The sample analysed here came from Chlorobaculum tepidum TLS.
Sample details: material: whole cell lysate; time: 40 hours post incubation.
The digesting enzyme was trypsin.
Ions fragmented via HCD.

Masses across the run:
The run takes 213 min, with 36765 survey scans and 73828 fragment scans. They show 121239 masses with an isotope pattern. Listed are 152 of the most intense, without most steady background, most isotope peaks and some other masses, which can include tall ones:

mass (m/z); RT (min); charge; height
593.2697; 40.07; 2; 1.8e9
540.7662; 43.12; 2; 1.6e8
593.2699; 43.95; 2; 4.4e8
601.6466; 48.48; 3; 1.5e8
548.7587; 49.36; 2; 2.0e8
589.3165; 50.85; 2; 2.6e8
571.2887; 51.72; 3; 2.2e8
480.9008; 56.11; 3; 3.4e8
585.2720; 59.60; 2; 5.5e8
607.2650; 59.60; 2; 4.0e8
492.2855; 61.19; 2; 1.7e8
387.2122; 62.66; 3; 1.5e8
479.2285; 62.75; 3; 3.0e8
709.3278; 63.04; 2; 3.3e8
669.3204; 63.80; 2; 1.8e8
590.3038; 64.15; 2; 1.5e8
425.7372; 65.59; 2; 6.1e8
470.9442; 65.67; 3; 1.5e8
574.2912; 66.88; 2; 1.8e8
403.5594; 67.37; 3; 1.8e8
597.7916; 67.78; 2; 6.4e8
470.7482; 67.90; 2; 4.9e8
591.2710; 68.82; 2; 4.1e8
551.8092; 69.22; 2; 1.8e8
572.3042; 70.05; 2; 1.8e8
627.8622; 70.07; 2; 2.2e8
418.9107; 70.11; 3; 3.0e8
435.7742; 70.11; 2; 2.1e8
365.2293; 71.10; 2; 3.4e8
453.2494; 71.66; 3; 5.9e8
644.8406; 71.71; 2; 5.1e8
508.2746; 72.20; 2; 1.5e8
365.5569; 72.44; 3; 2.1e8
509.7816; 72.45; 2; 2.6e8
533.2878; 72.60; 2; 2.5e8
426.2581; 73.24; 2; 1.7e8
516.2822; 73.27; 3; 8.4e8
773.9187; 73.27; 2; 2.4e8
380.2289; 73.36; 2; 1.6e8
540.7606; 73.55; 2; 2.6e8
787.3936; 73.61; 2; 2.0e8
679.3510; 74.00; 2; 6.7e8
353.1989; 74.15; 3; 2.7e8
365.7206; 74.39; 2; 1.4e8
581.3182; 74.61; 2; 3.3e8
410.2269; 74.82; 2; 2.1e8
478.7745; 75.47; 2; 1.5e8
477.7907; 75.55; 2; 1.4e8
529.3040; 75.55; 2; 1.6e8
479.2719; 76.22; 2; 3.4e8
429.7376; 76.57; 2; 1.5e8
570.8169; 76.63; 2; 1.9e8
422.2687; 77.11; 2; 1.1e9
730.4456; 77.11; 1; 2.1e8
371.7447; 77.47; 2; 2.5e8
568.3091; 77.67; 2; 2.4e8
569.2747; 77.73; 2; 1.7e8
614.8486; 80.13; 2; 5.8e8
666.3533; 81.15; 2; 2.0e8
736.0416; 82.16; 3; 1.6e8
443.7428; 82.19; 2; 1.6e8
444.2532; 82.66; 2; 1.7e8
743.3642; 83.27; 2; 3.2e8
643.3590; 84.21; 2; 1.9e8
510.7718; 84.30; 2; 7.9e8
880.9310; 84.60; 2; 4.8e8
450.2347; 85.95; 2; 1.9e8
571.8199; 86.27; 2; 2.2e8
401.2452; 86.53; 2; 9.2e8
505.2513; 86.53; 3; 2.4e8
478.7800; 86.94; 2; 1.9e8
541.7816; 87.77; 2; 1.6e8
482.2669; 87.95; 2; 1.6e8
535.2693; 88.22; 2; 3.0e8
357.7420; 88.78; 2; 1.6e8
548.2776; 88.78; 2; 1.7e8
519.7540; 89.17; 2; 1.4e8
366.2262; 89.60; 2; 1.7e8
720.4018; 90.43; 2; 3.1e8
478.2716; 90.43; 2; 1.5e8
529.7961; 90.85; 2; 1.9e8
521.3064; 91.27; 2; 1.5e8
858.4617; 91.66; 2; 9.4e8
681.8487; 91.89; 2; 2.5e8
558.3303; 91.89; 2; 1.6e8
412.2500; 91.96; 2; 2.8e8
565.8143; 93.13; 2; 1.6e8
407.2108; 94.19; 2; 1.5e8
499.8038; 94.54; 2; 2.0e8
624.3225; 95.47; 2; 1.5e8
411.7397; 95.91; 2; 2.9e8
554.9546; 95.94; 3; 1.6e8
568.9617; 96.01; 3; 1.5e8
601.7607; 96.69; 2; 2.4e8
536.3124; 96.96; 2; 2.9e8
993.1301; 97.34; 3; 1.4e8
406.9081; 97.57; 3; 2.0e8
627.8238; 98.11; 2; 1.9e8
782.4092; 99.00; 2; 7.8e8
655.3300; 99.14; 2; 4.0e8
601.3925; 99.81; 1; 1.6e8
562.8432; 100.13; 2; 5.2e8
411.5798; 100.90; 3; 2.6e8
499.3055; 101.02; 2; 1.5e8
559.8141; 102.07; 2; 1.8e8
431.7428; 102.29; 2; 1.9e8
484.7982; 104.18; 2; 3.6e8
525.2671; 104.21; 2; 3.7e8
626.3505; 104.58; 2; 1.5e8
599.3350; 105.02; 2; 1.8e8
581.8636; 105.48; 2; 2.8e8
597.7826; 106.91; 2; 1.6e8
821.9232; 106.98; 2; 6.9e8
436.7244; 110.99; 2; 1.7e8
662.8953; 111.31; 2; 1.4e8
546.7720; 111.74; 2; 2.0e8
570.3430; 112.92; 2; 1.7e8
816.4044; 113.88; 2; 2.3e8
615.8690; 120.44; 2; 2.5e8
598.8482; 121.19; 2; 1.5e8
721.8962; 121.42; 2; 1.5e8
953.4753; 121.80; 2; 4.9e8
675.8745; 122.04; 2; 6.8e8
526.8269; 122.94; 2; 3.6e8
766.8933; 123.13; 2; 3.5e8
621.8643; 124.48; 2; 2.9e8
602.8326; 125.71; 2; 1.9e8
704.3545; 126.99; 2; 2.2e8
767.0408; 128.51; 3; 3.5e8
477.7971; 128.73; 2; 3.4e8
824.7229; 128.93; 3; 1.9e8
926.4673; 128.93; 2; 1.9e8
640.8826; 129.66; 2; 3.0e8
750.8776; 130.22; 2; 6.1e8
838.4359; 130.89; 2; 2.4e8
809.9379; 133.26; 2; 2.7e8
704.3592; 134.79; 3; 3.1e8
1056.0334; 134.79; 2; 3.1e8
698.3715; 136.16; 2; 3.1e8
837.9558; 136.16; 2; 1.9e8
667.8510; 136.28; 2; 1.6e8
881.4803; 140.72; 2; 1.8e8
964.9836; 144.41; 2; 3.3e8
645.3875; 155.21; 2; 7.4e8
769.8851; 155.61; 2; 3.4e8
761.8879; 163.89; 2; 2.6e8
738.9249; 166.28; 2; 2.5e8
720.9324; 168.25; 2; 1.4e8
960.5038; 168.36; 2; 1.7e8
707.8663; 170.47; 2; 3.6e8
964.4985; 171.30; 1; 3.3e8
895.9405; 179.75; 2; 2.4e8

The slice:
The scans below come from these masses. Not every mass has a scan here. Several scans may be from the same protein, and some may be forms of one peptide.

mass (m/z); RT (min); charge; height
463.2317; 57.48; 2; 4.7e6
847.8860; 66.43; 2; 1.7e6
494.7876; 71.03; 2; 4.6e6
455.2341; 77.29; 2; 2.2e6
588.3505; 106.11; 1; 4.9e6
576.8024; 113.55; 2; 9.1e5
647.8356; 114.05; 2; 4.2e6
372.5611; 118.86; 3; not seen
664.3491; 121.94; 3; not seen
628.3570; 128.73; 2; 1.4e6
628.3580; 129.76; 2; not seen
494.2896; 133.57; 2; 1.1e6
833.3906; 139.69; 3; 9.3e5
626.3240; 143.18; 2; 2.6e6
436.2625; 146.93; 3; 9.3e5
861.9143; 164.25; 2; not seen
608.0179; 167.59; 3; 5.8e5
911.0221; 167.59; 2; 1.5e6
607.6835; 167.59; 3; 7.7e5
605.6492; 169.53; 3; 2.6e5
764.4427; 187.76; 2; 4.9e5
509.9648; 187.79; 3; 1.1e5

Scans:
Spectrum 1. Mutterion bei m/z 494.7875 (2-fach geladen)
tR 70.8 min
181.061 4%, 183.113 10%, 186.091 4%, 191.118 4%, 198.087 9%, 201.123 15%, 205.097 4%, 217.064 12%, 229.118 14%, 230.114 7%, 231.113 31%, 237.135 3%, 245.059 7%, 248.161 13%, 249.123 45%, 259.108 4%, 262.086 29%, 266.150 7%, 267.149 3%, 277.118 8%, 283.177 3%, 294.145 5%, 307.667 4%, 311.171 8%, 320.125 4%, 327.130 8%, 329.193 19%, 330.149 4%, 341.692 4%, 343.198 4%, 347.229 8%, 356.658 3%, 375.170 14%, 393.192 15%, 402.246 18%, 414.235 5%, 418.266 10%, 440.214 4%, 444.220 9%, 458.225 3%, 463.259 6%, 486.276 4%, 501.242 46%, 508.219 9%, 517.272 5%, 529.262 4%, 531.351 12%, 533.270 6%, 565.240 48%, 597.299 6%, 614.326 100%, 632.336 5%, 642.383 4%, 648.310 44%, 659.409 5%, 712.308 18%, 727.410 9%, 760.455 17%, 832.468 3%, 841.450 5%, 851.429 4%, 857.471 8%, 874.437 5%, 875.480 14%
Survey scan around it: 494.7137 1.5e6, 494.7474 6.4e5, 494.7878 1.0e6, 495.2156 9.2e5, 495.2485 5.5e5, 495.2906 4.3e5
Ions assigned: 248.161 = y2+ +TK, 347.229 = y3+ +V, 418.266 = y4+ +A, 531.351 = y5+ +L, 659.409 = y6+ +Q, 760.455 = y7+ +T, 875.480 = y8+ +D, 229.118 = b2+ +LD, 458.225 = b4+ +TQ, 642.383 = y6-NH3+, 857.471 = y8-H2O+, 440.214 = b4-H2O+, 201.123 = a2+, 486.276 = prec-NH3++
Candidate peptides:
* LDTQLAVTK - 0.99
From: POTRA domain-containing protein (CT1669, Q8KBW3)
Apparently also in the isolation window: M[Oxidation]NIPDNLR [z=2] - 262.086 = b2+, 375.170 = b3+, 402.246 = y3+, 517.272 = y4+, 614.326 = y5+, 727.410 = y6+, 841.450 = y7+

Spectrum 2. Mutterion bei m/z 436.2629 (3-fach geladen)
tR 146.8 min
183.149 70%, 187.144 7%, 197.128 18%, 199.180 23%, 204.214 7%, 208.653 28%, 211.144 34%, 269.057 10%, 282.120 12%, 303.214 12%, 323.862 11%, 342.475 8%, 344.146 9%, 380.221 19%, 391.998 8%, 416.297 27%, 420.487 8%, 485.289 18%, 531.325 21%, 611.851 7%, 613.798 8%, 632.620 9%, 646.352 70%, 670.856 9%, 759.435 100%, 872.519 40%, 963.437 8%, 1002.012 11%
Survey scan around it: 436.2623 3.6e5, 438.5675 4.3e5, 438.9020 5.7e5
Ions assigned: none
Candidate peptides: no reliable match

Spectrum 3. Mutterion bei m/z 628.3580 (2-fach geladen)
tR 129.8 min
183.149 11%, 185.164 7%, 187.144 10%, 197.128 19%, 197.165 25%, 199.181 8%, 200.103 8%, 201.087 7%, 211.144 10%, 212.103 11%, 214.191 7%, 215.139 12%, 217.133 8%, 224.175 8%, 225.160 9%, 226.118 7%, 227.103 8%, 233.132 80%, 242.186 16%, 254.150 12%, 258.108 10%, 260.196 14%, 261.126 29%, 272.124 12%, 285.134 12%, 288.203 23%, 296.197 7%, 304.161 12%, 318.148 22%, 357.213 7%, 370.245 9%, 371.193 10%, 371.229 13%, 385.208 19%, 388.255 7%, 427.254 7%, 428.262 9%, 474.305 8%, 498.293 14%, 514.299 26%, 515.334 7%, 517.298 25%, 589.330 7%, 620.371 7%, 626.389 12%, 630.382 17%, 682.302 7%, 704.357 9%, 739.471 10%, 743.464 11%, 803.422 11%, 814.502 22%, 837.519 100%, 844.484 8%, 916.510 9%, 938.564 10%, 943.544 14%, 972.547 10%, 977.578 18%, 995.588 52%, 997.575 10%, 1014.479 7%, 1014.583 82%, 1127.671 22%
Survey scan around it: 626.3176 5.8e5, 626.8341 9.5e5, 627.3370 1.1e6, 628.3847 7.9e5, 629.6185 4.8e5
Ions assigned: 288.203 = y2+ +IR, 514.299 = y4+ +PE, 837.519 = y7+ +PIL, 938.564 = y8+ +T, 995.588 = y9+ +G, 498.293 = y9++, 261.126 = b2+ +M[Oxidation]I, 318.148 = b3+ +G, 977.578 = y9-H2O+, 197.128 = b2-CH4SO+, 254.150 = b3-CH4SO+, 233.132 = a2+
Candidate peptides:
* M[Oxidation]IGTPILPEIR - 0.99
From: Magnesium transporter MgtE (mgtE, Q8KBD4)
Apparently also in the isolation window: KIAEALIEQLK [z=2] - 242.186 = b2+, 260.196 = y2+, 388.255 = y3+, 517.298 = y4+, 626.389 = b6+, 630.382 = y5+, 739.471 = b7+, 743.464 = y6+, 814.502 = y7+, 943.544 = y8+, 1014.583 = y9+, 1127.671 = y10+

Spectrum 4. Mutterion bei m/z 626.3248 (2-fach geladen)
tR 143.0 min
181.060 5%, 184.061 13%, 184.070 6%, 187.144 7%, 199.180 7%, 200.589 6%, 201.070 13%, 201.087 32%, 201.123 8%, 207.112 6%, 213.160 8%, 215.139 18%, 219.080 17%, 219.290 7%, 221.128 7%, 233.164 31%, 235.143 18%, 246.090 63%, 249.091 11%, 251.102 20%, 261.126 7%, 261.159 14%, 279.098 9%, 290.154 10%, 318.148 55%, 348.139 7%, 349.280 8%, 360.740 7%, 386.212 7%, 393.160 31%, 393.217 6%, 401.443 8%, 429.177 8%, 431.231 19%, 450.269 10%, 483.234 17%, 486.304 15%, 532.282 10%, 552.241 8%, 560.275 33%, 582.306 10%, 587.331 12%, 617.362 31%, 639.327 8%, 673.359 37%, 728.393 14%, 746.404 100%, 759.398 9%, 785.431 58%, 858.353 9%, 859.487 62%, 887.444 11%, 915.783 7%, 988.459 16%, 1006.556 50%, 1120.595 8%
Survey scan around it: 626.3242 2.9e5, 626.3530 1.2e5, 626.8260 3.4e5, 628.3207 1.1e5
Ions assigned: 617.362 = y5+, 746.404 = y6+ +E, 859.487 = y7+ +I, 1006.556 = y8+ +F, 1120.595 = y9+ +N, 246.090 = b2+ +MN, 393.160 = b3+ +F, 728.393 = y6-H2O+
Candidate peptides:
* MNFIESELLR - 0.99
From: Uncharacterized protein (CT2101, Q8KAQ5)

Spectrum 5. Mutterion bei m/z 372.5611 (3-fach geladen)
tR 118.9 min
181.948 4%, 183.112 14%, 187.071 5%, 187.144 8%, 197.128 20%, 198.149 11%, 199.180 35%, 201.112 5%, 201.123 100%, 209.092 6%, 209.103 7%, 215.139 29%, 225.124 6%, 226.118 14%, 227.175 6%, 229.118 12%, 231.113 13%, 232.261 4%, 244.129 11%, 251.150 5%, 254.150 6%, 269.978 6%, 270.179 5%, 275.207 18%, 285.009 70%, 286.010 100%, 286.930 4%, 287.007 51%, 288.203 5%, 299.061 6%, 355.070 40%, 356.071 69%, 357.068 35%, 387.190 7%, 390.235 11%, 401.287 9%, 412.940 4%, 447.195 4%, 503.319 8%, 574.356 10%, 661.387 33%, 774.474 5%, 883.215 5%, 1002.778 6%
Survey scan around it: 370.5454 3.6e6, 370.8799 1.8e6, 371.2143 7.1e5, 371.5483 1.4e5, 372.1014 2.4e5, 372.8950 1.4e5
Ions assigned: 275.207 = y2+ +KK, 390.235 = y3+ +D, 503.319 = y4+ +L, 574.356 = y5+ +A, 661.387 = y6+ +S, 774.474 = y7+ +L, 229.118 = b2+ +DL, 201.123 = a2+, 387.190 = int. SALD
Candidate peptides:
* DLLLSALDKK - 0.99
From: Magnesium transporter MgtE (mgtE, Q8KBD4)

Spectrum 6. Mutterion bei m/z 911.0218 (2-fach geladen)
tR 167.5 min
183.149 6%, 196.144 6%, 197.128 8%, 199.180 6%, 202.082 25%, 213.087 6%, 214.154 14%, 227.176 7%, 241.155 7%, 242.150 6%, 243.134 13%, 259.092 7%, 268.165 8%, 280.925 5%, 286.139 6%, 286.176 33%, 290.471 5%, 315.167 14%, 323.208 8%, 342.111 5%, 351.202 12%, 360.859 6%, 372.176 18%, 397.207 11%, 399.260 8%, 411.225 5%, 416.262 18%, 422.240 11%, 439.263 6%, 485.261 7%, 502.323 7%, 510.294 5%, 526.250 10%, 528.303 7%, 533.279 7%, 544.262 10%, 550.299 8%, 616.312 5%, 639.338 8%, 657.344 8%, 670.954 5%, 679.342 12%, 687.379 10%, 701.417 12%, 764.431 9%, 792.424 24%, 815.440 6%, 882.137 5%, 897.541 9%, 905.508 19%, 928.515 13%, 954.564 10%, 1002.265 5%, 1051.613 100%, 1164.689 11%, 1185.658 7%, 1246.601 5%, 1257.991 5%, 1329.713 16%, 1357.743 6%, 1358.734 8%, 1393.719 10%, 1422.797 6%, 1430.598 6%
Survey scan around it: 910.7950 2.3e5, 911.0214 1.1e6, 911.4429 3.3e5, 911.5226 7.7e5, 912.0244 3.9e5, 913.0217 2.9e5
Ions assigned: 502.323 = y4+, 701.417 = y6+ +AQ, 897.541 = y8+ +PV, 954.564 = y9+ +G, 1051.613 = y10+ +P, 1164.689 = y11+ +L, 286.176 = b3+ +TAL, 399.260 = b4+ +L, 528.303 = b5+ +E, 657.344 = b6+ +E, 268.165 = b3-H2O+, 510.294 = b5-H2O+, 639.338 = b6-H2O+, 351.202 = int. PGPV, 372.176 = int. LEE, 397.207 = int. ELPG, 422.240 = int. PGPVA, 485.261 = int. LLEE, 550.299 = int. PGPVAQ
Candidate peptides:
* TALLEELPGPVAQELIK - 0.99
From: Magnesium transporter MgtE (mgtE, Q8KBD4)

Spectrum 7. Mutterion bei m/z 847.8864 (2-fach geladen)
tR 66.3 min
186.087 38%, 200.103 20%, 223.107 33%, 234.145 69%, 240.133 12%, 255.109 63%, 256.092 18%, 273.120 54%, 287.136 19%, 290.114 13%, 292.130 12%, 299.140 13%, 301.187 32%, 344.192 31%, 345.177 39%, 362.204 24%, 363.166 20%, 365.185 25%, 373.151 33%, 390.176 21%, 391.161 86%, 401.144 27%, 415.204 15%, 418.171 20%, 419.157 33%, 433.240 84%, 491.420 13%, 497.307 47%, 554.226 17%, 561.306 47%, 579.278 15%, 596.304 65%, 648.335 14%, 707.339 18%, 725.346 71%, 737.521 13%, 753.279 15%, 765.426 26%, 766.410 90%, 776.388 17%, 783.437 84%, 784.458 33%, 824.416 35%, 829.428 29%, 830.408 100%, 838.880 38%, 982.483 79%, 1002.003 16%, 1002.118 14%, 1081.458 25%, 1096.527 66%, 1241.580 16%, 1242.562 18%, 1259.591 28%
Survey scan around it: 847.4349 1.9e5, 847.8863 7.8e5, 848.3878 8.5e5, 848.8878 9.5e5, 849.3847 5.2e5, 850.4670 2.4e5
Ions assigned: 234.145 = y2+ +SK, 362.204 = y3+ +Q, 433.240 = y4+ +A, 596.304 = y5+ +Y, 725.346 = y6+ +E, 824.416 = y7+ +V, 982.483 = y9+ +GT, 1096.527 = y10+ +N, 1259.591 = y11+ +Y, 186.087 = b2+ +QG, 273.120 = b3+ +S, 344.192 = y3-H2O+, 345.177 = y3-NH3+, 579.278 = y5-NH3+, 707.339 = y6-H2O+, 1241.580 = y11-H2O+, 1242.562 = y11-NH3+, 255.109 = b3-H2O+, 256.092 = b3-NH3+, 418.171 = b4-H2O+, 419.157 = b4-NH3+, 753.279 = b7-NH3+, 1081.458 = b10-H2O+, 838.880 = prec-H2O++, 200.103 = int. AQ, 287.136 = int. AQS, 363.166 = int. YAQ
Candidate peptides:
* QGSYYNGTVEYAQSK - 0.99
From: POTRA domain-containing protein (CT1669, Q8KBW3)

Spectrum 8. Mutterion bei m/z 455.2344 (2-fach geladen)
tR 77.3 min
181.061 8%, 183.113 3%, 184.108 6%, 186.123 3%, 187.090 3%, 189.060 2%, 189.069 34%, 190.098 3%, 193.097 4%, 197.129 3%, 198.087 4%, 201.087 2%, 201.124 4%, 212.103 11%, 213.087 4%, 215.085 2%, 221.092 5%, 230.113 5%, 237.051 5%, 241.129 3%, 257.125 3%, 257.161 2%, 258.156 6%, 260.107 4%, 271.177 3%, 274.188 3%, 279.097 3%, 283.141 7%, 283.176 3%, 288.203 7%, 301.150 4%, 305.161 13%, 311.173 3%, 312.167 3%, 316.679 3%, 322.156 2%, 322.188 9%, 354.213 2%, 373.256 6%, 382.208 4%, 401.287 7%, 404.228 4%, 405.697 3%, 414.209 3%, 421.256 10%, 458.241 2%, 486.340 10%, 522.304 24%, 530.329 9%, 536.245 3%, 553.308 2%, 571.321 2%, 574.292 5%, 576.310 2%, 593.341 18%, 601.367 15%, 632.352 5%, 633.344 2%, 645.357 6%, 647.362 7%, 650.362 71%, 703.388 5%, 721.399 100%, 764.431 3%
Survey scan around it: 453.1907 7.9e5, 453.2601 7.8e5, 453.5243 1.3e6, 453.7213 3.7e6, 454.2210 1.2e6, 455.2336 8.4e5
Ions assigned: 322.188 = y2+ +FR, 421.256 = y3+ +V, 522.304 = y4+ +T, 593.341 = y5+ +A, 650.362 = y6+ +G, 721.399 = y7+ +A, 189.069 = b2+ +GM, 260.107 = b3+ +A, 305.161 = y2-NH3+, 404.228 = y3-NH3+, 576.310 = y5-NH3+, 632.352 = y6-H2O+, 316.679 = y6-H2O++, 703.388 = y7-H2O+, 183.113 = int. TV-H2O, 201.124 = int. TV, 212.103 = int. GAT-H2O, 230.113 = int. GAT, 301.150 = int. AGAT
Candidate peptides:
* GMAGATVFR - 0.99
From: Uncharacterized protein (CT2101, Q8KAQ5)

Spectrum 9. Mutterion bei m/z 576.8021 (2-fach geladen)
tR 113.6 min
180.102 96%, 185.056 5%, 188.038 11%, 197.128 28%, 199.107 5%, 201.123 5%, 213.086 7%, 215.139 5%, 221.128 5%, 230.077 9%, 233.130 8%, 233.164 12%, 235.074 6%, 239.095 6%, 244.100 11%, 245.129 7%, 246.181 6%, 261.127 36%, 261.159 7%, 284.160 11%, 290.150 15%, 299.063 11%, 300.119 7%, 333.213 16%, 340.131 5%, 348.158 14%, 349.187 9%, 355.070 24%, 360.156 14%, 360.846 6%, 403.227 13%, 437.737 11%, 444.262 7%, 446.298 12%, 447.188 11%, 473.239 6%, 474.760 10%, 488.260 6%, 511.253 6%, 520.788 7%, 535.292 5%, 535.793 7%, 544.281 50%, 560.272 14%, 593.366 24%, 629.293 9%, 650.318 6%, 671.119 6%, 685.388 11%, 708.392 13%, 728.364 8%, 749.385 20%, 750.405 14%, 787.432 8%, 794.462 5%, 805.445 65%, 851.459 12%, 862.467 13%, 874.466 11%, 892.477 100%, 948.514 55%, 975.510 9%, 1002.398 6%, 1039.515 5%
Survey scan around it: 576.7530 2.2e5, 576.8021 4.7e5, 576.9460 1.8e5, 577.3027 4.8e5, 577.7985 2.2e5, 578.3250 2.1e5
Ions assigned: 246.181 = y2+ +VK, 333.213 = y3+ +S, 446.298 = y4+ +L, 593.366 = y5+ +F, 708.392 = y6+ +D, 805.445 = y7+ +P, 403.227 = y7++, 892.477 = y8+ +S, 1039.515 = y9+ +M[Oxidation], 261.127 = b2+ +LM[Oxidation], 348.158 = b3+ +S, 787.432 = y7-H2O+, 874.466 = y8-H2O+, 437.737 = y8-H2O++, 975.510 = y9-CH4SO+, 511.253 = y9-H2O++, 197.128 = b2-CH4SO+, 284.160 = b3-CH4SO+, 233.130 = a2+, 300.119 = int. SPD, 360.156 = int. PDF, 447.188 = int. SPDF, 473.239 = int. PDFL, 560.272 = int. PDFLS
Candidate peptides:
* LM[Oxidation]SPDFLSVK - 0.99
From: Magnesium transporter MgtE (mgtE, Q8KBD4)

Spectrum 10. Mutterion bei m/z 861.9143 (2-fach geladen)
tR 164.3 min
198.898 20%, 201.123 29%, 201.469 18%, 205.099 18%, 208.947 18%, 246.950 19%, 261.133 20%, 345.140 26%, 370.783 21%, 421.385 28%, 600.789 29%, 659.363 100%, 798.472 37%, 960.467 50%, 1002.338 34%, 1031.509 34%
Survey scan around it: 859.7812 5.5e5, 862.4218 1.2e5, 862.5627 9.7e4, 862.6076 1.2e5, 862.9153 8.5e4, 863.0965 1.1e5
Ions assigned: 659.363 = y6+, 960.467 = y8+ +WD, 1031.509 = y9+ +A, 201.123 = b2+ +SL, 345.140 = int. TQD
Candidate peptides:
* SLTQDFAWDWGAGLR - 0.90
From: POTRA domain-containing protein (CT1669, Q8KBW3)

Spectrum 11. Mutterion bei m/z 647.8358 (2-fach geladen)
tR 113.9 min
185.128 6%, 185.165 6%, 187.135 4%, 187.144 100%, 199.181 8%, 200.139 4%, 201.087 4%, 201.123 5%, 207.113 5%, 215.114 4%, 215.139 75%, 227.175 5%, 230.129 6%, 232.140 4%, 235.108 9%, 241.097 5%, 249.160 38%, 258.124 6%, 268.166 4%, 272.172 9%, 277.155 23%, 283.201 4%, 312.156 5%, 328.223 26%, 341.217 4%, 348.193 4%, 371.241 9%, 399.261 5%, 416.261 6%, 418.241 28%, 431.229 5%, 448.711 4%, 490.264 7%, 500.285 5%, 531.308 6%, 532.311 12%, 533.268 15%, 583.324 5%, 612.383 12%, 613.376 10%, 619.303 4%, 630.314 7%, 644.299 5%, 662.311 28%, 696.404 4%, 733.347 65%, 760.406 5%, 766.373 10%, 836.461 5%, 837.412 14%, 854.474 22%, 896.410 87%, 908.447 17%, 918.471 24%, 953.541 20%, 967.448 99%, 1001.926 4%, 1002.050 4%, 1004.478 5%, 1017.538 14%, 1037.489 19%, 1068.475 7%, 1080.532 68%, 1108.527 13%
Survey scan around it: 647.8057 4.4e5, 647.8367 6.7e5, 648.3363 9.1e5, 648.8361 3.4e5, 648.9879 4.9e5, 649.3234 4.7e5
Ions assigned: 232.140 = y2+ +GR, 418.241 = y4+ +SV, 533.268 = y5+ +D, 662.311 = y6+ +E, 733.347 = y7+ +A, 896.410 = y8+ +Y, 448.711 = y8++, 967.448 = y9+ +A, 1080.532 = y10+ +L, 215.139 = b2+ +TL, 328.223 = b3+ +L, 399.261 = b4+ +A, 215.114 = y2-NH3+, 644.299 = y6-H2O+, 187.144 = a2+, 185.128 = int. LA, 199.181 = int. LL-CO, 201.087 = int. AE, 207.113 = int. AY-CO, 227.175 = int. LL, 235.108 = int. AY, 348.193 = int. LAY
Candidate peptides:
* TLLAYAEDSVGR - 0.99
From: Magnesium transporter MgtE (mgtE, Q8KBD4)
Apparently also in the isolation window: WAEAAFESLDR [z=2] - 258.124 = b2+, 490.264 = y4+, 619.303 = y5+, 766.373 = y6+, 837.412 = y7+, 908.447 = y8+, 1037.489 = y9+, 1108.527 = y10+

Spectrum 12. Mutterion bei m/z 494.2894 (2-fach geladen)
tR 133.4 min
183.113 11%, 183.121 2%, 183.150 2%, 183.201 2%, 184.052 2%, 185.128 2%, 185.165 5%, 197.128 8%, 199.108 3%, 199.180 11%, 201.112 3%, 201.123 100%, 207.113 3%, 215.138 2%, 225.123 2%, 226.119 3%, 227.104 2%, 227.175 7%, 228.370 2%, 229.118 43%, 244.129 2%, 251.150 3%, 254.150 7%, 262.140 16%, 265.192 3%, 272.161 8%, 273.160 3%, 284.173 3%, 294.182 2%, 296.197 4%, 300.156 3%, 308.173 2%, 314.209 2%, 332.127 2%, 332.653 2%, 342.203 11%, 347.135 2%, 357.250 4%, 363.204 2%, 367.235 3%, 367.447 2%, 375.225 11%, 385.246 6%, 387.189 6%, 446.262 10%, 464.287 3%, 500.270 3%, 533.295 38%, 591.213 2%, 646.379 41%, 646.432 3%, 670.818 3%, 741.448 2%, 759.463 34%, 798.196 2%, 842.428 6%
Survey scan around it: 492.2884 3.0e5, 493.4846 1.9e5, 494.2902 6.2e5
Against scan 5, the neutral mass is about 128.10 Da lighter. Recurring here: scan 5's b2+. Moved by the same mass: that scan's y3+ to 262.140 (y2+ here), y4+ to 375.225 (y3+ here), y5+ to 446.262 (y4+ here), y6+ to 533.295 (y5+ here), y7+ to 646.379 (y6+ here).
Ions assigned: 262.140 = y2+ +DK, 375.225 = y3+ +L, 446.262 = y4+ +A, 533.295 = y5+ +S, 646.379 = y6+ +L, 759.463 = y7+ +L, 229.118 = b2+ +DL, 342.203 = b3+ +L, 244.129 = y2-H2O+, 741.448 = y7-H2O+, 201.123 = a2+, 314.209 = a3+, 185.128 = int. AL, 199.180 = int. LL-CO, 227.175 = int. LL, 254.150 = int. LSA-H2O, 272.161 = int. LSA, 300.156 = int. ALD, 385.246 = int. LLSA, 387.189 = int. SALD
Candidate peptides:
* DLLLSALDK - 0.99
From: Magnesium transporter MgtE (mgtE, Q8KBD4)

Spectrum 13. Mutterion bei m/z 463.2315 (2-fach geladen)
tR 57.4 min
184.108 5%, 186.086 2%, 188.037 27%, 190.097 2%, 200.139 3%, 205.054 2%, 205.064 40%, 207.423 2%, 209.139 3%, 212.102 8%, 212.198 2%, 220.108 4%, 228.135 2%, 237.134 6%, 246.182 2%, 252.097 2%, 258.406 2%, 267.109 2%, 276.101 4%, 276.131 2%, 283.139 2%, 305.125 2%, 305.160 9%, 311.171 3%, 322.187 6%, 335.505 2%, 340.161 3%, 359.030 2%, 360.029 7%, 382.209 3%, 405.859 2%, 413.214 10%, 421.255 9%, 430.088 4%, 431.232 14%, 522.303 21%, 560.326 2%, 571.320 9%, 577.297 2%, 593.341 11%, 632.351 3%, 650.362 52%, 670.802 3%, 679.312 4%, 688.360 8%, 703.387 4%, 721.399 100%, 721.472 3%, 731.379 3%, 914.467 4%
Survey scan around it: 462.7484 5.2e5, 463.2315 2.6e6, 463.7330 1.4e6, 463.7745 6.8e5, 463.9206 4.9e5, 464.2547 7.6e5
Compared with scan 8, this peptide measures about 15.99 Da heavier. Recurring here: that scan's y2+, y3+, y4+, y5+, y6+ and y7+. Moved by the same mass: scan 8's b2+ to 205.064, b3+ to 276.101.
Ions assigned: 322.187 = y2+ +FR, 421.255 = y3+ +V, 522.303 = y4+ +T, 593.341 = y5+ +A, 650.362 = y6+ +G, 721.399 = y7+ +A, 205.064 = b2+ +GM[Oxidation], 276.101 = b3+ +A, 305.160 = y2-NH3+, 632.351 = y6-H2O+, 703.387 = y7-H2O+, 212.102 = b3-CH4SO+, 340.161 = b5-CH4SO+, 431.232 = prec-CH4SO++
Candidate peptides:
* GM[Oxidation]AGATVFR - 0.99
From: Uncharacterized protein (CT2101, Q8KAQ5)

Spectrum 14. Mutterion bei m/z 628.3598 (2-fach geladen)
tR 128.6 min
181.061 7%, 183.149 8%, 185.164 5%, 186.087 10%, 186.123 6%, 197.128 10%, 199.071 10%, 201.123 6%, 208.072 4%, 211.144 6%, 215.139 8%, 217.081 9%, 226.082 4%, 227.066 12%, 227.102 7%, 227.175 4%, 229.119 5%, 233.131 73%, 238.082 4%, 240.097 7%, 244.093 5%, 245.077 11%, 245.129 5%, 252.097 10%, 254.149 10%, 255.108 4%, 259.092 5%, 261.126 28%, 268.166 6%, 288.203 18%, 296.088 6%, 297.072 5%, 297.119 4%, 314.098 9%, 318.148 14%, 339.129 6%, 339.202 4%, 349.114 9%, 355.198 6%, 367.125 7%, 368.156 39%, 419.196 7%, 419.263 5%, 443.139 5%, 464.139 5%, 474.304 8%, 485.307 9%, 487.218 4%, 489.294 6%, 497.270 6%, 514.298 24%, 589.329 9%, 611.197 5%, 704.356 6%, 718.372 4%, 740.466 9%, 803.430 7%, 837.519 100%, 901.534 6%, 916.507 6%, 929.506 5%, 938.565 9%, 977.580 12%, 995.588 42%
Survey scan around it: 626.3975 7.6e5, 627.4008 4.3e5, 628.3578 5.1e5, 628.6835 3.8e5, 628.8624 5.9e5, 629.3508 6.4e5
Same precursor as scan 3. Recurring here: scan 3's b2+, b3+, y2+, y4+, y7+, y8+ and y9+.
Ions assigned: 288.203 = y2+ +IR, 514.298 = y4+ +PE, 740.466 = y6+ +IL, 837.519 = y7+ +P, 419.263 = y7++, 938.565 = y8+ +T, 995.588 = y9+ +G, 261.126 = b2+ +M[Oxidation]I, 318.148 = b3+ +G, 419.196 = b4+ +T, 497.270 = y4-NH3+, 977.580 = y9-H2O+, 489.294 = y9-H2O++, 197.128 = b2-CH4SO+, 254.149 = b3-CH4SO+, 355.198 = b4-CH4SO+, 233.131 = a2+, 183.149 = int. PI-CO, 211.144 = int. PI, 227.102 = int. PE, 227.175 = int. IL
Candidate peptides:
* M[Oxidation]IGTPILPEIR - 0.99
From: Magnesium transporter MgtE (mgtE, Q8KBD4)

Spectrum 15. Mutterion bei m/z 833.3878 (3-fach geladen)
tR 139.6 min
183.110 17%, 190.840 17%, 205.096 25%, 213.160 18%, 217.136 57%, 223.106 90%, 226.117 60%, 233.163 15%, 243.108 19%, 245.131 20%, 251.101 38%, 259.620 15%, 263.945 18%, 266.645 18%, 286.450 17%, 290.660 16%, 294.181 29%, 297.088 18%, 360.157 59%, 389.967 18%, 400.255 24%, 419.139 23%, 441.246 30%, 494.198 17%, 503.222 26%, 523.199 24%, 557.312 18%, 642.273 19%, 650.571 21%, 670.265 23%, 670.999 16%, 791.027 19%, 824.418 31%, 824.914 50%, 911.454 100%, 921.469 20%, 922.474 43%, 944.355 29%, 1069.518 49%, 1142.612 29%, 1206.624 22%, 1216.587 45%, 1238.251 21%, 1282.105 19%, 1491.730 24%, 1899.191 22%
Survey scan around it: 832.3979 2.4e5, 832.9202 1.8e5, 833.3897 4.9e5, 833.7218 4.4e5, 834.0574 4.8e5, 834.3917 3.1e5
Ions assigned: 911.454 = y7+, 1069.518 = y9+ +GT, 1216.587 = y10+ +F, 251.101 = b2+ +SY, 944.355 = b9+, 223.106 = a2+, 419.139 = int. TDSD, 503.222 = int. PYNQ
Candidate peptides:
* SYAGFTDSDPQIFGTPYNQYVK - 0.60
From: POTRA domain-containing protein (CT1669, Q8KBW3), if the peptide is right

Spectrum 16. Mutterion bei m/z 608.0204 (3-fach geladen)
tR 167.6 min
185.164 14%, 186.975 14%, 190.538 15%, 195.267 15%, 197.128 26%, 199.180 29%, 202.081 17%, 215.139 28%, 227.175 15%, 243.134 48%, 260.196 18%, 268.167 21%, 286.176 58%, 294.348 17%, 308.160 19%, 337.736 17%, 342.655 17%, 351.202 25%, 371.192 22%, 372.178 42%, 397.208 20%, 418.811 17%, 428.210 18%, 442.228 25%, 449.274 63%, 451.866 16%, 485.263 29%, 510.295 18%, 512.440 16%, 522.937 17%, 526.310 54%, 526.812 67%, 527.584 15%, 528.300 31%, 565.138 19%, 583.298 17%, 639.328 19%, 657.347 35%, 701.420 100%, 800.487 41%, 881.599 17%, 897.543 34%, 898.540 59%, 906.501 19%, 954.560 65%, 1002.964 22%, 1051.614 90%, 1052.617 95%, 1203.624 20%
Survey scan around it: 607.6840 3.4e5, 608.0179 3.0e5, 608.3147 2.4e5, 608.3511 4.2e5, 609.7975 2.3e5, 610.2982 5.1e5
Ions assigned: 260.196 = y2+ +IK, 701.420 = y6+, 800.487 = y7+ +V, 897.543 = y8+ +P, 449.274 = y8++, 954.560 = y9+ +G, 1051.614 = y10+ +P, 526.310 = y10++, 286.176 = b3+ +TAL, 528.300 = b5+ +LE, 657.347 = b6+ +E, 268.167 = b3-H2O+, 510.295 = b5-H2O+, 639.328 = b6-H2O+, 906.501 = b9-H2O+, 197.128 = int. PV, 199.180 = int. LL-CO, 215.139 = int. LE-CO, 227.175 = int. LL, 243.134 = int. LE, 351.202 = int. PGPV, 371.192 = int. QEL, 372.178 = int. LEE, 397.208 = int. ELPG, 428.210 = int. VAQE, 442.228 = int. AQEL, 485.263 = int. LLEE, 526.812 = y10++ iso1, 898.540 = y8+ iso1, 1052.617 = y10+ iso1
Candidate peptides:
* TALLEELPGPVAQELIK isolated at M+1 - 0.99
From: Magnesium transporter MgtE (mgtE, Q8KBD4)

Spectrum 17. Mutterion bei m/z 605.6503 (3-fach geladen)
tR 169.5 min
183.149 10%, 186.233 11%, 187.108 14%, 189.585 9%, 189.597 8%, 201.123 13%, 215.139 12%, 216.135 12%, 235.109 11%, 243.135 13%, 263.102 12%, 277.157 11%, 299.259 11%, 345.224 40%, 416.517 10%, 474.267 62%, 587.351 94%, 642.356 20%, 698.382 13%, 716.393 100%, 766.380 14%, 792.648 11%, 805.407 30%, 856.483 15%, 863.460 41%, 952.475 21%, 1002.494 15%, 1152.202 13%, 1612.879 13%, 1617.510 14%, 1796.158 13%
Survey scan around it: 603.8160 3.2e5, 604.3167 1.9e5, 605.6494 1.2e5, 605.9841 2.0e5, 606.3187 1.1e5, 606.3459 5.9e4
Ions assigned: 345.224 = y3+ +VAR, 474.267 = y4+ +E, 587.351 = y5+ +L, 716.393 = y6+ +E, 863.460 = y7+ +F, 187.108 = b2+ +VS, 805.407 = b7+, 952.475 = b8+ +F, 698.382 = y6-H2O+, 215.139 = int. EL-CO, 216.135 = int. SK, 235.109 = int. DF-CO, 243.135 = int. EL, 263.102 = int. DF
Candidate peptides:
* VSKLDFDFFELEVAR - 0.99
From: POTRA domain-containing protein (CT1669, Q8KBW3)

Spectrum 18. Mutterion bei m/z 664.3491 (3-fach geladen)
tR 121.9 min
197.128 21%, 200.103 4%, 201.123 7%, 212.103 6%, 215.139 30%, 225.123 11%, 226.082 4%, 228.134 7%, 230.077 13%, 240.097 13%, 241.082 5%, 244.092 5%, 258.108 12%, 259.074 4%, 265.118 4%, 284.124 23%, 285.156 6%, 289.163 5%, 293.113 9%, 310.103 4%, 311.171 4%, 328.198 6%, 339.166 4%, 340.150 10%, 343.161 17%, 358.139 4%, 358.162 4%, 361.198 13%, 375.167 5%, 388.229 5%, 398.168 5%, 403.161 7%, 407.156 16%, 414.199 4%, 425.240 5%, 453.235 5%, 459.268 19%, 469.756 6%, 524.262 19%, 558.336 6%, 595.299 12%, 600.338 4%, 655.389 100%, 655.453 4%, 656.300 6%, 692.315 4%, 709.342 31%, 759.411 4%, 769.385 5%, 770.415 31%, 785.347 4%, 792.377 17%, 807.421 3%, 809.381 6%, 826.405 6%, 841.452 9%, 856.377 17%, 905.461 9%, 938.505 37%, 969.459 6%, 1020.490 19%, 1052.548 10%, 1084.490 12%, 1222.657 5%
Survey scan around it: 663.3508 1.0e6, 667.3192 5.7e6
Ions assigned: 289.163 = y2+ +NR, 388.229 = y3+ +V, 459.268 = y4+ +A, 558.336 = y5+ +V, 655.389 = y6+ +P, 328.198 = y6++, 770.415 = y7+ +D, 841.452 = y8+ +A, 938.505 = y9+ +P, 469.756 = y9++, 1052.548 = y10+ +N, 1222.657 = y12+ +GI, 230.077 = b2+ +ND, 343.161 = b3+ +L, 414.199 = b4+ +A, 656.300 = b6+ +QN, 769.385 = b7+ +I, 826.405 = b8+ +G, 809.381 = b8-NH3+, 197.128 = int. PV, 200.103 = int. AQ, 212.103 = int. NP, 228.134 = int. NI, 284.124 = int. PAD, 285.156 = int. NIG, 398.168 = int. NPAD
Candidate peptides:
* NDLAQNIGINPADPVAVNR - 0.99
From: POTRA domain-containing protein (CT1669, Q8KBW3)
Apparently also in the isolation window: ELDLM[Oxidation]NAYWR [z=2] - 358.162 = b3+, 361.198 = y2+, 524.262 = y3+, 595.299 = y4+, 709.342 = y5+, 856.377 = y6+, 969.459 = y7+, 1084.490 = y8+

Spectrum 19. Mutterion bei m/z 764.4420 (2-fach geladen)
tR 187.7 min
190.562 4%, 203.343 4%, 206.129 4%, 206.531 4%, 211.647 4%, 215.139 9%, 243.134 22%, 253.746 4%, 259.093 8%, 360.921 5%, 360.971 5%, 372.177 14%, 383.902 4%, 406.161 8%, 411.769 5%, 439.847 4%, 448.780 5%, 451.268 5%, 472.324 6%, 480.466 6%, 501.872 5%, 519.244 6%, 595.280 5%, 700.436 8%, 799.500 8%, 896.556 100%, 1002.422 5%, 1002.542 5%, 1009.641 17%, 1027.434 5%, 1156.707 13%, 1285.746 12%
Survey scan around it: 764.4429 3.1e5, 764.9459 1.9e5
Ions assigned: 472.324 = y4+, 700.436 = y6+ +VE, 799.500 = y7+ +V, 896.556 = y8+ +P, 448.780 = y8++, 1009.641 = y9+ +L, 1156.707 = y10+ +F, 1285.746 = y11+ +E, 243.134 = b2+ +IE, 372.177 = b3+ +E, 519.244 = b4+ +F, 215.139 = a2+, 259.093 = int. EE, 406.161 = int. EEF
Candidate peptides:
* IEEFLPVVEALLR - 0.99
From: Uncharacterized protein (CT2101, Q8KAQ5)

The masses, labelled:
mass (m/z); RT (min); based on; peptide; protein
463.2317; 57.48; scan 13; GM[Oxidation]AGATVFR; Uncharacterized protein (Q8KAQ5)
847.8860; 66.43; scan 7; QGSYYNGTVEYAQSK; POTRA domain-containing protein (Q8KBW3)
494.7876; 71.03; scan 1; LDTQLAVTK; POTRA domain-containing protein (Q8KBW3)
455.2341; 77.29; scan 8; GMAGATVFR; Uncharacterized protein (Q8KAQ5)
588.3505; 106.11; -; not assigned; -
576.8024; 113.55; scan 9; LM[Oxidation]SPDFLSVK; mgtE
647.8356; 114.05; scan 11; TLLAYAEDSVGR; mgtE
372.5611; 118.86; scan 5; DLLLSALDKK; mgtE
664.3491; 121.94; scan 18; NDLAQNIGINPADPVAVNR; POTRA domain-containing protein (Q8KBW3)
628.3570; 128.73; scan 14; M[Oxidation]IGTPILPEIR; mgtE
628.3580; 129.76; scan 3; M[Oxidation]IGTPILPEIR; mgtE
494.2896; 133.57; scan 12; DLLLSALDK; mgtE
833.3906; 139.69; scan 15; SYAGFTDSDPQIFGTPYNQYVK (uncertain); POTRA domain-containing protein (Q8KBW3), if the peptide is right
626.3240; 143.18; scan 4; MNFIESELLR; Uncharacterized protein (Q8KAQ5)
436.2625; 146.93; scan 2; not assigned; -
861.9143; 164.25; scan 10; SLTQDFAWDWGAGLR; POTRA domain-containing protein (Q8KBW3)
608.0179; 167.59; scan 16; TALLEELPGPVAQELIK isolated at M+1; mgtE
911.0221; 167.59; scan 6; TALLEELPGPVAQELIK; mgtE
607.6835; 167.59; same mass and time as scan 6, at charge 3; TALLEELPGPVAQELIK; mgtE
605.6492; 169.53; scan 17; VSKLDFDFFELEVAR; POTRA domain-containing protein (Q8KBW3)
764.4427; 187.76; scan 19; IEEFLPVVEALLR; Uncharacterized protein (Q8KAQ5)
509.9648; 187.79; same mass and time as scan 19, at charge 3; IEEFLPVVEALLR; Uncharacterized protein (Q8KAQ5)

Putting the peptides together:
- Scans 1, 7, 10, 17 and 18: 5 peptides of POTRA domain-containing protein (CT1669, Q8KBW3). These scans cover residues 404-418, 441-455, 468-486, 567-575 and 684-698 of its 743 residues. Scan 15 may belong here too.
- Scans 3, 5, 6, 9, 11, 12, 14 and 16: 6 peptides of Magnesium transporter MgtE (mgtE, Q8KBD4). These scans cover residues 1-11, 95-111, 123-144 and 186-195 of its 460 residues.
- Scans 4, 8, 13 and 19: 3 peptides of Uncharacterized protein (CT2101, Q8KAQ5). These scans cover residues 1-10, 36-44 and 80-92 of its 110 residues.